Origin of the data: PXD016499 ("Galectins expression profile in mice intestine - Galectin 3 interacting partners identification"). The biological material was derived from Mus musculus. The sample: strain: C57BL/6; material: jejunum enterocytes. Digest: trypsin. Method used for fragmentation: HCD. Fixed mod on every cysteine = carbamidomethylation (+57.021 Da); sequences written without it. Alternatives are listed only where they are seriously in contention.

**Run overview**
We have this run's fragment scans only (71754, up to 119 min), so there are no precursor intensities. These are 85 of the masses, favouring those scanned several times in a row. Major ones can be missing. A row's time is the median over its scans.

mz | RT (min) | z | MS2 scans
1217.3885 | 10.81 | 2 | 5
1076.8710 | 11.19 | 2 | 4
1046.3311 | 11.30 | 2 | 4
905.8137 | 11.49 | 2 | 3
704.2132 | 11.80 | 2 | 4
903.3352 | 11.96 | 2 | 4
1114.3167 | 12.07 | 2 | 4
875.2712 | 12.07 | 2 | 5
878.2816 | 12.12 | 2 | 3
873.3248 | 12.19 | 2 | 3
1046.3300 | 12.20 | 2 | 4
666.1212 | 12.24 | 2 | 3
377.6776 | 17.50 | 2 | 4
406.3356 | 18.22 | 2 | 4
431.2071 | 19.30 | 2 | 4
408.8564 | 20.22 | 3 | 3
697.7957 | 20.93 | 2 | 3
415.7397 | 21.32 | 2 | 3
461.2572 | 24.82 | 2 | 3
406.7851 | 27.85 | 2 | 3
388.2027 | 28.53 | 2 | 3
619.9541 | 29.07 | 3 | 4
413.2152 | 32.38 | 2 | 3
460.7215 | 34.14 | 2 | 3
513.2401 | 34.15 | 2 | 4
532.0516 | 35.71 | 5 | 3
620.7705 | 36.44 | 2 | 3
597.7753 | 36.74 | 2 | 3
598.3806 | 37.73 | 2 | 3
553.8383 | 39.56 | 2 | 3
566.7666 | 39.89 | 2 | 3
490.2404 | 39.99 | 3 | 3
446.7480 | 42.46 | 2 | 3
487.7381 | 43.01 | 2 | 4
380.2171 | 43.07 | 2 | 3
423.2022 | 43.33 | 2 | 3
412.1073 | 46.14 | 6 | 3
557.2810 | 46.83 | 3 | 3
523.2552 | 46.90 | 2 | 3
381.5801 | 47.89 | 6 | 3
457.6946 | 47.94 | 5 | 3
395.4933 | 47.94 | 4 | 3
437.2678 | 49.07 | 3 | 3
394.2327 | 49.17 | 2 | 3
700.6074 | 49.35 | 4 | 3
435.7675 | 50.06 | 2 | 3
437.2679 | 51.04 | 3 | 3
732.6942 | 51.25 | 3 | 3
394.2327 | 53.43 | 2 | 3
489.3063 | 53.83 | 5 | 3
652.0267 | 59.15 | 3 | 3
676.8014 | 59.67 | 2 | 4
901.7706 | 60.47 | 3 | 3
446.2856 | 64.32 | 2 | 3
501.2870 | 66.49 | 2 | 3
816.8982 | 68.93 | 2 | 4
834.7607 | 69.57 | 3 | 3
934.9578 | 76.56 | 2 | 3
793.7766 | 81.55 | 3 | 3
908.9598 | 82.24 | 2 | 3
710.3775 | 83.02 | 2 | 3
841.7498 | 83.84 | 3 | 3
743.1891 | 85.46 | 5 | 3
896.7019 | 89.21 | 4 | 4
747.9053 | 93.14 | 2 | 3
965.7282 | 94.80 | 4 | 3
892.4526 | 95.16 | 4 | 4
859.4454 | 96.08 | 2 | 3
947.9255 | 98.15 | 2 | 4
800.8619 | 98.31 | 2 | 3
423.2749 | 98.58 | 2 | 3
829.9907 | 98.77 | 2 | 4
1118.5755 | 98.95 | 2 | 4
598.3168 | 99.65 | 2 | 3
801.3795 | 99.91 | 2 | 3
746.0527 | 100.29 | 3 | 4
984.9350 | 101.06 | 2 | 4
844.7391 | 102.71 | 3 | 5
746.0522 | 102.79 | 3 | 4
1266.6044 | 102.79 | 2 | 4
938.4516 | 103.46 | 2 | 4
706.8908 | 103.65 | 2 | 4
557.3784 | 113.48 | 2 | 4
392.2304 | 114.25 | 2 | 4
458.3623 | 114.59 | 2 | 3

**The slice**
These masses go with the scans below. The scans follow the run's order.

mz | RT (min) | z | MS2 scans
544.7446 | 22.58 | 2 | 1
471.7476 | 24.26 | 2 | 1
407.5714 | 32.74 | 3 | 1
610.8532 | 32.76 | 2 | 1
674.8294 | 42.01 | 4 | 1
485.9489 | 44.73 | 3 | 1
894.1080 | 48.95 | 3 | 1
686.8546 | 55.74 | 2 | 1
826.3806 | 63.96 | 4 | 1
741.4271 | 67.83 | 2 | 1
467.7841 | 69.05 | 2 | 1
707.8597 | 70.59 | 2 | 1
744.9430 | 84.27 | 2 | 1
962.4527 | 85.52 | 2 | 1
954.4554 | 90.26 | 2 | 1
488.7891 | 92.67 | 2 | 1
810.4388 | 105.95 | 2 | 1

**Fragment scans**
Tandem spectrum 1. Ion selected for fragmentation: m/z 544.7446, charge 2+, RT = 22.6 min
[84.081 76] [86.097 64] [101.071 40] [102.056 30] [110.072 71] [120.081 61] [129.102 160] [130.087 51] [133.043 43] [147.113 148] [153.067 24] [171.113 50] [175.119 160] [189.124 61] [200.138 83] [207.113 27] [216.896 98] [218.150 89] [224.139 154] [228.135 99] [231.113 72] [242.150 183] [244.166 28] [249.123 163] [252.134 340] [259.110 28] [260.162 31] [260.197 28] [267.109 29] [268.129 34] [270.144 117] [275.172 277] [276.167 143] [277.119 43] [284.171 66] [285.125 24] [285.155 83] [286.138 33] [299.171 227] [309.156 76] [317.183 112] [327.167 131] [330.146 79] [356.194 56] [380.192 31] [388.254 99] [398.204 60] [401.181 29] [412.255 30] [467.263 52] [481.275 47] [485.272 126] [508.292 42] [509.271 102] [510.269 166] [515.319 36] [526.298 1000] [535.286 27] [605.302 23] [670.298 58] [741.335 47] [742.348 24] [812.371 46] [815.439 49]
Assigned peaks: {"Imm-K-NH3": 84.081, "a(1)": 102.056, "Imm-H": 110.072, "Imm-F": 120.081, "y(1)-H2O": 129.102, "y(1)-NH3": 130.087, "Imm-C(cam)": 133.043, "y(1)": 147.113, "a(2)": 249.123, "b(2)-H2O": 259.110, "b(2)": 277.119, "y(2)": 284.171, "b(3)-H2O": 330.146, "b(4)-H2O": 401.181, "y(4)": 510.269, "y(5)": 670.298, "y(6)": 741.335, "y(7)": 812.371}
Candidates, best first:
1) EFAACPEHK, probability 0.99

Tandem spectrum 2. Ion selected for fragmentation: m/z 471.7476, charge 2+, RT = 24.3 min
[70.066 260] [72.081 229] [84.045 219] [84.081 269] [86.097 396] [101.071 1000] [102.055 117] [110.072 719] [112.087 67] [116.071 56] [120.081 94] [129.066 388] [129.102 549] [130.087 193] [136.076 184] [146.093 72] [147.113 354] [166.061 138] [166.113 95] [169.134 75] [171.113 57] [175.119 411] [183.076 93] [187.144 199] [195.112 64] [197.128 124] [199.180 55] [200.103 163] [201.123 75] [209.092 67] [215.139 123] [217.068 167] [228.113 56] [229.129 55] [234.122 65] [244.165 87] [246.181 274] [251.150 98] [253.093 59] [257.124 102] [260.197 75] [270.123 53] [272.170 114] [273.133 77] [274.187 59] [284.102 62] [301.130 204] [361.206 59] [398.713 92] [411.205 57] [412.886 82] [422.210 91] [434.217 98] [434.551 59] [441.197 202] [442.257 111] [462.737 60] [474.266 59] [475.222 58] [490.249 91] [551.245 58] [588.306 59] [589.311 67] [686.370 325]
Assigned peaks: {"Imm-P": 70.066, "Imm-V": 72.081, "Imm-E-H2O": 84.045, "Imm-K-NH3": 84.081, "a(2)": 101.071, "Imm-E": 102.055, "b(2)": 129.066, "y(1)-H2O": 129.102, "y(1)-NH3": 130.087, "y(1)": 147.113, "a(3)": 229.129, "y(2)": 246.181, "b(3)": 257.124, "y(3)": 361.206, "y(7)-H2O^2+": 398.713, "int. PVED": 441.197, "prec-H2O^2+": 462.737, "y(4)": 490.249, "y(5)": 589.311, "y(6)": 686.370}
Candidates, best first:
1) GAQPVEDVK, probability 0.99

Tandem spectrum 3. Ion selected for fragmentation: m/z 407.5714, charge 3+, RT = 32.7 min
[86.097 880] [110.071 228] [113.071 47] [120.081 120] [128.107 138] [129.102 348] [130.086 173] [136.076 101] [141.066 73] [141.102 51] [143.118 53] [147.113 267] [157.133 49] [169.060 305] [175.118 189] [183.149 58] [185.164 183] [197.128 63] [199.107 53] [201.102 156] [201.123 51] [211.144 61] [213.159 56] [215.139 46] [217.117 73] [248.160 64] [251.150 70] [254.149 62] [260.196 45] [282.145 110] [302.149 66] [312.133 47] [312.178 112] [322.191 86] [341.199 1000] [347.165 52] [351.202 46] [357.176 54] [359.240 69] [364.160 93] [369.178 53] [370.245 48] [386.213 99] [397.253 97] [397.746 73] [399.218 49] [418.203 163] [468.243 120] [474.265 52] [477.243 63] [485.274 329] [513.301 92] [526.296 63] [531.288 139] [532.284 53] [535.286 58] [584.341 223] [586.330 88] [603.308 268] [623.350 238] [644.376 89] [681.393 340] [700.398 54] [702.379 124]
Assigned peaks: {"Imm-L/I": 86.097, "Imm-H": 110.071, "b(2)-H2O^2+": 120.081, "y(1)-H2O": 129.102, "y(1)-NH3": 130.086, "y(1)": 147.113, "y(2)": 260.196, "y(5)^2+": 312.178, "int. QLD": 357.176, "int. PEH": 364.160, "b(3)": 370.245, "y(3)": 397.253, "b(4)-NH3": 468.243, "y(8)-NH3^2+": 474.265, "int. LPEH": 477.243, "b(4)": 485.274, "y(4)": 526.296, "y(5)": 623.350}
Candidates, best first:
1) KQLDLPEHLK, probability 0.99

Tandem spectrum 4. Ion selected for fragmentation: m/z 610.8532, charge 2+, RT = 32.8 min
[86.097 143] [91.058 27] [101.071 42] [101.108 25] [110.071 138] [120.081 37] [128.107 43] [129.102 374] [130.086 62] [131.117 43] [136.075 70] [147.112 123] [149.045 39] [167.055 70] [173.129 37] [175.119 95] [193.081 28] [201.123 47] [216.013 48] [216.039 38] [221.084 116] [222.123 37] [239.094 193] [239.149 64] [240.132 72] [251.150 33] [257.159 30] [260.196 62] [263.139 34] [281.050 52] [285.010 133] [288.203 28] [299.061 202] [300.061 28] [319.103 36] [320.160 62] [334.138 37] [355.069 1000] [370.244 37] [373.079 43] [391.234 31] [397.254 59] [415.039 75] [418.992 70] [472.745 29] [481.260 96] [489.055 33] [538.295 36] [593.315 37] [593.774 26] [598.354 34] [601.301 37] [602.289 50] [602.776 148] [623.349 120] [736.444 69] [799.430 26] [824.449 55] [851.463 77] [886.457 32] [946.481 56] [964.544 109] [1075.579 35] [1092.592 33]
The same neutral mass as scan 3, at another charge and at about the same time. The peaks in common include scan 3's b(3), y(1), y(2), y(3) and y(5).
Assigned peaks: {"Imm-L/I": 86.097, "Imm-Q": 101.071, "a(1)": 101.108, "Imm-H": 110.071, "y(1)-H2O": 129.102, "y(1)-NH3": 130.086, "y(1)": 147.112, "b(2)-H2O": 239.149, "b(2)-NH3": 240.132, "b(2)": 257.159, "y(2)": 260.196, "b(3)": 370.244, "y(3)": 397.254, "b(8)-NH3^2+": 472.745, "b(8)^2+": 481.260, "y(9)-NH3^2+": 538.295, "b(5)": 598.354, "y(5)": 623.349, "b(7)": 824.449, "y(7)": 851.463, "y(8)": 964.544, "y(9)-NH3": 1075.579, "y(9)": 1092.592}
Candidates, best first:
1) KQLDLPEHLK, probability 0.99

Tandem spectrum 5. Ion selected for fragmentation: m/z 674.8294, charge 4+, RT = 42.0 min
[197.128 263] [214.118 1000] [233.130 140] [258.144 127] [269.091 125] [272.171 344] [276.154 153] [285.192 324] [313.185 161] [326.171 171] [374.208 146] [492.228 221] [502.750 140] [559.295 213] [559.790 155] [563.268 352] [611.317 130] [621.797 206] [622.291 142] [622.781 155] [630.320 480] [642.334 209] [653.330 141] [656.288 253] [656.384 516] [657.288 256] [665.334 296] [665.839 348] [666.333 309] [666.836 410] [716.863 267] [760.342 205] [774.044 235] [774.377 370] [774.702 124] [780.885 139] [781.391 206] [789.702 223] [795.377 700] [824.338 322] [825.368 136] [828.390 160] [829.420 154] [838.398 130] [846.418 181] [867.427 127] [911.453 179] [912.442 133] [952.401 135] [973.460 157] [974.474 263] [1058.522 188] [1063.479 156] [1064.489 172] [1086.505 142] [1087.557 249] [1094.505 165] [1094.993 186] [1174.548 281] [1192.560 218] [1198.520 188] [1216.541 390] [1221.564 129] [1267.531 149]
Assigned peaks: {"b(3)": 214.118, "y(2)-H2O": 258.144, "y(2)": 276.154, "a(4)": 285.192, "b(4)": 313.185, "int. PVE": 326.171, "y(4)": 492.228, "y(5)": 563.268, "y(7)-CH4SO": 760.342, "y(20)^3+": 795.377, "y(7)": 824.338, "y(21)^3+": 828.390, "y(8)": 952.401, "b(19)-H2O^2+": 1058.522, "y(18)^2+": 1094.505, "y(20)^2+": 1192.560, "y(11)": 1267.531}
Candidates, best first:
1) AAAVPVEFKEHHLSEVQNM(+15.99)ASEEK, probability 0.90

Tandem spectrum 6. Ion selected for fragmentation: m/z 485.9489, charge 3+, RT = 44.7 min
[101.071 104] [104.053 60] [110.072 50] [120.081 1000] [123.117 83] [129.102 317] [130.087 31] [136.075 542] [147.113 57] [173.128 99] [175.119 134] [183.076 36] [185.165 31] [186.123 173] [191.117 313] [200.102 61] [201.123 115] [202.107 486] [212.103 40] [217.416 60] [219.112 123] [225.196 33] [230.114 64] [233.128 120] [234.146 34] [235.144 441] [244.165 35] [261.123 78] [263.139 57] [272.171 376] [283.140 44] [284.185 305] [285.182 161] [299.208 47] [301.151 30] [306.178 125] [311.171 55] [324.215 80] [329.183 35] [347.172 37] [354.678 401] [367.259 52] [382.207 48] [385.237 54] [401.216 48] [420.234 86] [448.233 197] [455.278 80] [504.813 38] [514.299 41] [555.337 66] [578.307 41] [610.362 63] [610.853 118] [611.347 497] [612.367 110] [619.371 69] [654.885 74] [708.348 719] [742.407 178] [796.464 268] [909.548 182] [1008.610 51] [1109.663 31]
Assigned peaks: {"Imm-Q": 101.071, "Imm-F": 120.081, "y(1)": 175.119, "a(2)": 191.117, "b(2)": 219.112, "y(2)": 272.171, "int. AQT-H2O": 283.140, "int. IGK": 299.208, "int. AQT": 301.151, "y(5)^2+": 306.178, "int. QTV-H2O": 311.171, "int. QTV": 329.183, "b(3)": 347.172, "y(3)": 401.216, "y(8)^2+": 455.278, "y(9)^2+": 504.813, "y(4)": 514.299, "y(10)^2+": 555.337, "y(11)-H2O^2+": 610.362, "y(11)-NH3^2+": 610.853, "y(5)": 611.347, "y(11)^2+": 619.371, "y(12)^2+": 654.885, "y(7)": 796.464, "y(8)": 909.548, "y(9)": 1008.610, "y(10)": 1109.663}
Candidates, best first:
1) FAQTVIGKPIEPR, probability 0.99

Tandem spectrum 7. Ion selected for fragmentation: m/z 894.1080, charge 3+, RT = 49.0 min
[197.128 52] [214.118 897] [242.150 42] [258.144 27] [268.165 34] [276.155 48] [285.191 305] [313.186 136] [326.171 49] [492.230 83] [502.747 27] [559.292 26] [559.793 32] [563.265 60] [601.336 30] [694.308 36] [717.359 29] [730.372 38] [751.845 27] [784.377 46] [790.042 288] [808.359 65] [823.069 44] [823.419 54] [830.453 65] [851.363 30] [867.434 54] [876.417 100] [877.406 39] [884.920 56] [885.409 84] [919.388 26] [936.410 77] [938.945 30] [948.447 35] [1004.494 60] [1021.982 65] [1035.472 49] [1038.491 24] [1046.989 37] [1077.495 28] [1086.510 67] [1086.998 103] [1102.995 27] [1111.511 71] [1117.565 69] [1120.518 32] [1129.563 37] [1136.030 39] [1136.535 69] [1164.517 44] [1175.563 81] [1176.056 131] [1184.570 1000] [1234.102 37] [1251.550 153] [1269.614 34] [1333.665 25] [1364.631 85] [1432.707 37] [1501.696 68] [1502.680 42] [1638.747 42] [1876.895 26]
Against scan 5, this peptide measures about 15.99 Da lighter. The peaks in common include scan 5's b(3), b(4), y(2), y(4) and y(5). Shifted by that mass, divided by the ion's charge: that scan's y(7) to 808.359, y(8) to 936.410, y(11) to 1251.550, y(18)^2+ to 1086.510, y(20)^2+ to 1184.570.
Assigned peaks: {"int. VP": 197.128, "b(3)": 214.118, "int. AAV": 242.150, "y(2)-H2O": 258.144, "int. AVP": 268.165, "y(2)": 276.155, "a(4)": 285.191, "b(4)": 313.186, "int. PVE": 326.171, "y(4)": 492.230, "y(5)": 563.265, "int. PVEFK": 601.336, "y(6)": 694.308, "int. PVEFKE": 730.372, "y(7)": 808.359, "y(21)^3+": 823.069, "b(15)^2+": 823.419, "y(8)-NH3": 919.388, "y(8)": 936.410, "y(16)^2+": 948.447, "y(17)^2+": 1021.982, "y(9)": 1035.472, "y(18)-H2O^2+": 1077.495, "y(18)^2+": 1086.510, "b(21)-H2O^2+": 1129.563, "y(19)^2+": 1136.030, "y(19)^2+ isotope": 1136.535, "y(10)": 1164.517, "y(20)-H2O^2+": 1175.563, "y(20)-NH3^2+": 1176.056, "y(20)^2+": 1184.570, "y(21)^2+": 1234.102, "y(11)": 1251.550, "y(22)^2+": 1269.614, "y(12)": 1364.631, "y(13)": 1501.696, "y(14)": 1638.747}
Candidates, best first:
1) AAAVPVEFKEHHLSEVQNMASEEK, probability 0.99

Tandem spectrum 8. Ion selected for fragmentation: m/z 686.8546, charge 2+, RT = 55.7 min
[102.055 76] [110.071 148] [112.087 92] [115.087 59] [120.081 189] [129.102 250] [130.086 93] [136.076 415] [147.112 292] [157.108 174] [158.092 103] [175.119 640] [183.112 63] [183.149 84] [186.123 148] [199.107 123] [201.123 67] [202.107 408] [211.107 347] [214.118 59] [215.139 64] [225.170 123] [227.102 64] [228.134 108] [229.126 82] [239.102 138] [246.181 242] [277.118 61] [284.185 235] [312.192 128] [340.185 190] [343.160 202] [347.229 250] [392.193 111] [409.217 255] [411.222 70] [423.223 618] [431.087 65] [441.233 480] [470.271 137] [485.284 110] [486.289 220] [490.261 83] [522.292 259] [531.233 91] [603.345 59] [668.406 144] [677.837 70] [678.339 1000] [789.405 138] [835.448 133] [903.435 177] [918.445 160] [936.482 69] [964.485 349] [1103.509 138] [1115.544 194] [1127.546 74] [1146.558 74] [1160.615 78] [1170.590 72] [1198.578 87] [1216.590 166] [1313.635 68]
Assigned peaks: {"Imm-E": 102.055, "Imm-R-NH3": 112.087, "Imm-F": 120.081, "Imm-Y": 136.076, "y(1)-H2O": 157.108, "y(1)-NH3": 158.092, "y(1)": 175.119, "y(2)-NH3": 229.126, "y(3)-NH3": 392.193, "y(3)": 409.217, "b(4)": 470.271, "prec-H2O^2+": 677.837, "prec-NH3^2+": 678.339, "b(7)": 835.448, "y(7)": 903.435, "b(8)": 964.485, "y(9)": 1103.509, "b(9)": 1127.546, "a(10)": 1170.590, "b(10)": 1198.578, "y(10)": 1216.590}
Candidates, best first:
1) RIAEFAFEYAR, probability 0.99

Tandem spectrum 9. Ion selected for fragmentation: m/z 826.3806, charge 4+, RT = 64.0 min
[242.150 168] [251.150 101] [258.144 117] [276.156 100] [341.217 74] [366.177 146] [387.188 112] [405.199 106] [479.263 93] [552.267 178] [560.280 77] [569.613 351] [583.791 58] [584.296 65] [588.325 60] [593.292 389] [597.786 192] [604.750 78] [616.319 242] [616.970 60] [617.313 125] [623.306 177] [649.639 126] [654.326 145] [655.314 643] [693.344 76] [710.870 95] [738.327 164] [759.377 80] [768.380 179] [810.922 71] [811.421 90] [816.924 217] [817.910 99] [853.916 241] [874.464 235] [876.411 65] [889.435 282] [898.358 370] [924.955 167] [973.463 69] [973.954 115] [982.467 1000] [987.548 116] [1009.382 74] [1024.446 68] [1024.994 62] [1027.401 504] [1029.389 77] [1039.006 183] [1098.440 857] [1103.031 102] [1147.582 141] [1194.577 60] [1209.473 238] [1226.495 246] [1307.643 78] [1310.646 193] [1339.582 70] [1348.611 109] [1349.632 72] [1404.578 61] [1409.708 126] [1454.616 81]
Assigned peaks: {"int. LQ": 242.150, "b(2)": 251.150, "y(2)-H2O": 258.144, "y(2)": 276.156, "b(3)": 366.177, "y(3)-H2O": 387.188, "y(3)": 405.199, "b(4)": 479.263, "y(4)": 552.267, "b(15)^3+": 569.613, "a(5)": 588.325, "b(16)^3+": 593.292, "b(10)^2+": 597.786, "y(10)-H2O^2+": 604.750, "b(5)": 616.319, "b(17)^3+": 616.970, "y(5)": 623.306, "b(11)^2+": 654.326, "b(18)^3+": 655.314, "b(12)^2+": 710.870, "y(6)": 738.327, "b(21)^3+": 759.377, "b(13)^2+": 768.380, "b(15)^2+": 853.916, "b(16)^2+": 889.435, "y(7)": 898.358, "b(17)^2+": 924.955, "b(18)-H2O^2+": 973.463, "b(18)-NH3^2+": 973.954, "b(18)^2+": 982.467, "y(8)": 1027.401, "b(19)^2+": 1039.006, "y(9)": 1098.440, "b(20)^2+": 1103.031, "b(10)": 1194.577, "y(10)-NH3": 1209.473, "y(10)": 1226.495, "b(11)": 1307.643, "y(11)": 1339.582, "y(12)": 1454.616}
Candidates, best first:
1) HIDIHPENTHILDGNAADLQAECDAFEEK, probability 0.99

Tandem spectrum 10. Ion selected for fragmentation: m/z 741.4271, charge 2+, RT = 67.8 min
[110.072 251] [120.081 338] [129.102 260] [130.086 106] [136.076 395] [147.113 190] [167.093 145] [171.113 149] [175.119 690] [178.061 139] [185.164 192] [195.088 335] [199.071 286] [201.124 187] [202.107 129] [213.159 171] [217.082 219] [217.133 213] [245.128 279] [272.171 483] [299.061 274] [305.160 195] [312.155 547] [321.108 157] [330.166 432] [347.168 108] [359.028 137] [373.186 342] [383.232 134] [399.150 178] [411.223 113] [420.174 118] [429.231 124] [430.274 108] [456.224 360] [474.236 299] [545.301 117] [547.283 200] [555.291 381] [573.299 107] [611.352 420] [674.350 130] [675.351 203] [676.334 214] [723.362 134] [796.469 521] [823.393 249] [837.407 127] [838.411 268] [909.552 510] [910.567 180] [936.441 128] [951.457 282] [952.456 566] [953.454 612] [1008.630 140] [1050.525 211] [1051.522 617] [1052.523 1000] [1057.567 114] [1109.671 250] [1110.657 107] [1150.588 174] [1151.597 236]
Against scan 6, this peptide measures about 26.01 Da heavier. Recurring here: that scan's y(1), y(2), y(5), y(7), y(8), y(9) and y(10). Moved by the same mass: that scan's b(2) to 245.128, b(3) to 373.186.
Assigned peaks: {"Imm-F": 120.081, "y(1)": 175.119, "a(2)": 217.133, "b(2)": 245.128, "y(2)": 272.171, "b(3)": 373.186, "b(4)-H2O": 456.224, "b(4)": 474.236, "b(5)-H2O": 555.291, "b(5)": 573.299, "y(5)": 611.352, "y(7)": 796.469, "y(8)": 909.552, "y(9)": 1008.630, "y(10)": 1109.671}
Candidates, best first:
1) (+26.02)-FAQTVIGKPIEPR, probability 0.85

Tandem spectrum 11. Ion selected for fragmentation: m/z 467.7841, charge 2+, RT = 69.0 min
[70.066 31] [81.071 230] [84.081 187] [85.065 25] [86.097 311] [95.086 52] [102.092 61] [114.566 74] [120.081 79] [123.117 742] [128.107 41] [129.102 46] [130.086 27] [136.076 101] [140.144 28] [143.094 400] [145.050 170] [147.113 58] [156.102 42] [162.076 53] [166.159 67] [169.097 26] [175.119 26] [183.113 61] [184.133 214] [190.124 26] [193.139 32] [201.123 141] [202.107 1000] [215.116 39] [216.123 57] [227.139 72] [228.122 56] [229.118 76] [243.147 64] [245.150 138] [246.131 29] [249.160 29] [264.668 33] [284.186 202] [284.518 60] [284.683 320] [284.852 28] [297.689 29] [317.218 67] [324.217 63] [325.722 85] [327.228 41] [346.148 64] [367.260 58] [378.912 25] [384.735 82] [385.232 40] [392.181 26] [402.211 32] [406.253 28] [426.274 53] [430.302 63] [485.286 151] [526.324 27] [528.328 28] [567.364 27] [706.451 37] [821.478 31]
Assigned peaks: {"Imm-K-NH3": 84.081, "Imm-L/I": 86.097, "y(1)-H2O": 129.102, "y(1)-NH3": 130.086, "Imm-Y": 136.076, "y(1)": 147.113, "a(2)": 201.123, "b(2)": 229.118, "y(3)": 317.218, "b(3)": 392.181, "y(4)": 430.302, "y(6)": 706.451, "y(7)": 821.478}
Candidates, best first:
1) LDYILGLK, probability 0.90

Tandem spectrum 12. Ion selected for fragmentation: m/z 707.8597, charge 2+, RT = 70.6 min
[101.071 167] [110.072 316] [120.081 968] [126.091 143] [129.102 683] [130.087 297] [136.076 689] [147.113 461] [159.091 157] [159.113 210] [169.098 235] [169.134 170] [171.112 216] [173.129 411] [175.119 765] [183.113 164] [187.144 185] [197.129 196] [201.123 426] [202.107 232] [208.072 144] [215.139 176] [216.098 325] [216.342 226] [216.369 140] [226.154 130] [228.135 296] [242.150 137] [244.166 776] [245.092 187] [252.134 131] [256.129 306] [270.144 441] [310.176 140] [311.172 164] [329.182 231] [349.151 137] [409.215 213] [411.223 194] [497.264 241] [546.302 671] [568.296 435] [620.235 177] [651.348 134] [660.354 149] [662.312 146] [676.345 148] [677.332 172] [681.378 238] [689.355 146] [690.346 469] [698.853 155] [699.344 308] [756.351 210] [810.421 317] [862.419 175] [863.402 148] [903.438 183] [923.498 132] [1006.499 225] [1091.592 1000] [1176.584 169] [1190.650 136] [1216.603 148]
Assigned peaks: nothing assigned
Candidates, best first: none found

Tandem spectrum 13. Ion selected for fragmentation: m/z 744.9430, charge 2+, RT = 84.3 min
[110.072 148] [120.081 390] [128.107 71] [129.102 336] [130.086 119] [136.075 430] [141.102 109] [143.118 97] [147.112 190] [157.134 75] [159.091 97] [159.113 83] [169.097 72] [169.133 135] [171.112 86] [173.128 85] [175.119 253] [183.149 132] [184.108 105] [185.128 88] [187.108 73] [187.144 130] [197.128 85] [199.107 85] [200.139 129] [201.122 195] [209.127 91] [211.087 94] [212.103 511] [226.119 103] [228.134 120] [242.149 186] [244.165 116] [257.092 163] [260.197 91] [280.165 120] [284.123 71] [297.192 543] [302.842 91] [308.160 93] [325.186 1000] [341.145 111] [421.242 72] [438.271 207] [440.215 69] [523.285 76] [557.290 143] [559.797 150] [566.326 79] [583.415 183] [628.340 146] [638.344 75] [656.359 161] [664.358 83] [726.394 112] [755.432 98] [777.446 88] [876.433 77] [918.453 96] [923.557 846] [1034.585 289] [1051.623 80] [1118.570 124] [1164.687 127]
Assigned peaks: {"y(1)-H2O": 129.102, "y(1)-NH3": 130.086, "int. GL-CO": 143.118, "y(1)": 147.112, "int. GL": 171.112, "a(2)": 184.108, "b(2)": 212.103, "int. QP": 226.119, "int. LQ": 242.149, "y(2)": 260.197, "a(3)": 297.192, "b(3)-NH3": 308.160, "b(3)": 325.186, "int. PEN": 341.145, "b(4)-NH3": 421.242, "b(4)": 438.271, "b(5)": 566.326, "y(5)": 583.415, "y(8)": 923.557, "y(9)-NH3": 1034.585, "y(9)": 1051.623, "y(10)": 1164.687}
Candidates, best first:
1) (+26.02)-QGLLQPENPLLLK, probability 0.90

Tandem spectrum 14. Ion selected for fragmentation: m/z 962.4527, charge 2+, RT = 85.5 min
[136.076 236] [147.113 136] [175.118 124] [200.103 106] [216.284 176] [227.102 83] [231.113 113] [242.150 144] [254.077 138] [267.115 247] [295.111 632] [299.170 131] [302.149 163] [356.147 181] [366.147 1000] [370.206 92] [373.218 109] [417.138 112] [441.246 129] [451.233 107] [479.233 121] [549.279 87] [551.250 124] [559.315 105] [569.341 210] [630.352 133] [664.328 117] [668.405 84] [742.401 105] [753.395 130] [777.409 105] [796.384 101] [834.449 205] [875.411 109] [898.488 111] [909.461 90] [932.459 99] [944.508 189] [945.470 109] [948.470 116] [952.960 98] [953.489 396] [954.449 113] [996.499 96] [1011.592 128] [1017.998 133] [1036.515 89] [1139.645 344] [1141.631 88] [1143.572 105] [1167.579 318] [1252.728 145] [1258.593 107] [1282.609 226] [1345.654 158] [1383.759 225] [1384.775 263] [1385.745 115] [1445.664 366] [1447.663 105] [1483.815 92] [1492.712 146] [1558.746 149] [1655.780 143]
Assigned peaks: {"Imm-Y": 136.076, "y(1)": 147.113, "b(2)-CH4SO": 231.113, "a(2)": 267.115, "b(2)": 295.111, "int. GQI": 299.170, "b(3)-CH4SO": 302.149, "b(3)": 366.147, "b(4)": 479.233, "y(5)": 559.315, "y(6)": 630.352, "y(8)": 834.449, "y(9)-H2O": 945.470, "y(11)": 1167.579, "y(12)": 1282.609, "y(13)": 1445.664, "y(14)": 1558.746}
Candidates, best first:
1) M(+15.99)FAIYDGFEGFANGQIK, probability 0.99
Probable co-eluting peptide: LQQAVMLGALTEVPVPTR/2 at m/z 962.04, with y(1) 175.118, b(2) 242.150, b(3) 370.206, y(3) 373.218, b(4) 441.246, y(5) 569.341, y(6) 668.405, y(11) 1139.645, y(12) 1252.728, y(13) 1383.759

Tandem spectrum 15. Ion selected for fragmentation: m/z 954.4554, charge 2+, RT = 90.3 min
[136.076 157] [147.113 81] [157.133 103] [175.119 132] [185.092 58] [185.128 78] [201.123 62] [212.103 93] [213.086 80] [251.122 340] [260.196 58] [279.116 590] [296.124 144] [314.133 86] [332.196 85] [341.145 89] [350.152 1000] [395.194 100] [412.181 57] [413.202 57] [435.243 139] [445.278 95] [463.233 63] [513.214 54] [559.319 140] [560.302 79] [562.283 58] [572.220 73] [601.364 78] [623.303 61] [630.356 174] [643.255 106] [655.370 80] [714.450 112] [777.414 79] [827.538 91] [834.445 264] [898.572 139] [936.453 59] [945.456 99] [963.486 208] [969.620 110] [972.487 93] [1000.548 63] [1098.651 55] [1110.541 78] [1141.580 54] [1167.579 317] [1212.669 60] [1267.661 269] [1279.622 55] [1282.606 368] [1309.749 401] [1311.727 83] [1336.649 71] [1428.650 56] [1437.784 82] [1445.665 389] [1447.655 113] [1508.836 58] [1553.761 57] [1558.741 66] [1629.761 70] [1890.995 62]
Compared with scan 14, this peptide measures about 15.99 Da lighter. The peaks in common include scan 14's y(1), y(5), y(6), y(8), y(11), y(12), y(13) and y(14). Shifted by that mass: that scan's b(2) to 279.116, b(3) to 350.152, b(4) to 463.233.
Assigned peaks: {"Imm-Y": 136.076, "y(1)": 147.113, "int. AI-CO": 157.133, "int. AI": 185.128, "a(2)": 251.122, "y(2)": 260.196, "b(2)": 279.116, "int. FAI": 332.196, "b(3)": 350.152, "a(4)": 435.243, "y(4)": 445.278, "b(4)": 463.233, "y(5)": 559.319, "y(6)": 630.356, "y(7)": 777.414, "y(8)": 834.445, "prec-H2O^2+": 945.456, "y(9)": 963.486, "y(10)": 1110.541, "y(11)": 1167.579, "y(12)": 1282.606, "y(13)-NH3": 1428.650, "y(13)": 1445.665, "y(14)": 1558.741}
Candidates, best first:
1) MFAIYDGFEGFANGQIK, probability 0.99

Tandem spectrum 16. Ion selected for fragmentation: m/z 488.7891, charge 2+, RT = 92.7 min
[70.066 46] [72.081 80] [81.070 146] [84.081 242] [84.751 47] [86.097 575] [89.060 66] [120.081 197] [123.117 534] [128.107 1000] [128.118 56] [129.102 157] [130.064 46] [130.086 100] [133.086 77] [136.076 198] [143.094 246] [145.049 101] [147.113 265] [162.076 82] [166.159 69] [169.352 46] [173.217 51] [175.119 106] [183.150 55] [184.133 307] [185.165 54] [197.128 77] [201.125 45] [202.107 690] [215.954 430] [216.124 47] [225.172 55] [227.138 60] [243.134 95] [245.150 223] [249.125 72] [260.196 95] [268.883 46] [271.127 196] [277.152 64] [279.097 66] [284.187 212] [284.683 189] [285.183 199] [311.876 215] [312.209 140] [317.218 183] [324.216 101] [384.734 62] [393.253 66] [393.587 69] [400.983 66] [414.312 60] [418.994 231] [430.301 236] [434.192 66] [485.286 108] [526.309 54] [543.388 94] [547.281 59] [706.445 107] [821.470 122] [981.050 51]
Compared with scan 11, this peptide measures about 42.01 Da heavier. Shared peaks include that scan's y(1), y(3), y(4), y(6) and y(7). Shifted by that mass: scan 11's b(2) to 271.127, b(3) to 434.192.
Assigned peaks: {"Imm-K-NH3": 84.081, "Imm-L/I": 86.097, "a(1)": 128.107, "y(1)-H2O": 129.102, "y(1)-NH3": 130.086, "Imm-Y": 136.076, "y(1)": 147.113, "a(2)": 243.134, "y(2)": 260.196, "b(2)": 271.127, "y(3)": 317.218, "y(4)": 430.301, "b(3)": 434.192, "y(5)": 543.388, "b(4)": 547.281, "y(6)": 706.445, "y(7)": 821.470}
Candidates, best first:
1) (+42.01)-LDYILGLK, probability 0.85

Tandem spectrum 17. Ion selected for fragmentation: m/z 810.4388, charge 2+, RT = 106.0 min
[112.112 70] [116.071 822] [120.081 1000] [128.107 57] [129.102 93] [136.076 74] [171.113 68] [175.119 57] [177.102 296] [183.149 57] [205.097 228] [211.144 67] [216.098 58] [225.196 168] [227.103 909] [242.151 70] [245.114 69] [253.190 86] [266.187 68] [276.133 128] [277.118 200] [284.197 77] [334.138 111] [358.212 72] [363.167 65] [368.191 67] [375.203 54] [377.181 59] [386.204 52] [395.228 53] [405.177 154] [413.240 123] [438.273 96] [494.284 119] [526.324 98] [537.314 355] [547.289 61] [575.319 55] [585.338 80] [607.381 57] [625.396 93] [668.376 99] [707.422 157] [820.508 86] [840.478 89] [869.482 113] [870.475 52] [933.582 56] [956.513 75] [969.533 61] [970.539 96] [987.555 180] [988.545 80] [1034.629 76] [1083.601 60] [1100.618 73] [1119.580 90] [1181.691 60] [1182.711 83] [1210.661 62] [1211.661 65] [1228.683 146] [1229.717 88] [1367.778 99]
Assigned peaks: {"y(1)": 116.071, "Imm-F": 120.081, "a(1)": 128.107, "int. GF-CO": 177.102, "int. GF": 205.097, "int. TN": 216.098, "y(2)-H2O": 227.103, "int. LAG": 242.151, "y(2)": 245.114, "b(2)-H2O": 266.187, "int. AGF": 276.133, "int. FE": 277.118, "b(2)": 284.197, "int. GFE": 334.138, "int. TNF": 363.167, "int. NFL": 375.203, "b(3)-H2O": 395.228, "int. AGFE": 405.177, "b(3)": 413.240, "b(8)^2+": 494.284, "b(4)": 526.324, "b(5)-H2O": 607.381, "b(5)": 625.396, "b(7)": 840.478, "b(8)-H2O": 969.533, "b(8)-NH3": 970.539, "b(8)": 987.555, "b(9)-NH3": 1083.601, "b(11)-NH3": 1211.661, "b(11)": 1228.683}
Candidates, best first:
1) (+42.01)-LKEIVTNFLAGFEP, probability 0.85

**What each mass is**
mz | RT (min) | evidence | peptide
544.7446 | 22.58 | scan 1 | EFAACPEHK
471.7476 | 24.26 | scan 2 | GAQPVEDVK
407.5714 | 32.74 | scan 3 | KQLDLPEHLK
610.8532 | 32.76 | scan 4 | KQLDLPEHLK
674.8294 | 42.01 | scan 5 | AAAVPVEFKEHHLSEVQNM(+15.99)ASEEK
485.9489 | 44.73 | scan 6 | FAQTVIGKPIEPR
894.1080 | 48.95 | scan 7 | AAAVPVEFKEHHLSEVQNMASEEK
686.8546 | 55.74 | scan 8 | RIAEFAFEYAR
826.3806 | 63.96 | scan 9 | HIDIHPENTHILDGNAADLQAECDAFEEK
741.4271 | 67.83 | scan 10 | (+26.02)-FAQTVIGKPIEPR
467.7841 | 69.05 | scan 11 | LDYILGLK
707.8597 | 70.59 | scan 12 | unknown
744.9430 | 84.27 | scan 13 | (+26.02)-QGLLQPENPLLLK
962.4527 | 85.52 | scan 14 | M(+15.99)FAIYDGFEGFANGQIK
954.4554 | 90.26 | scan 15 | MFAIYDGFEGFANGQIK
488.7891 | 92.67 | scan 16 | (+42.01)-LDYILGLK
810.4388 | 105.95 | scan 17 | (+42.01)-LKEIVTNFLAGFEP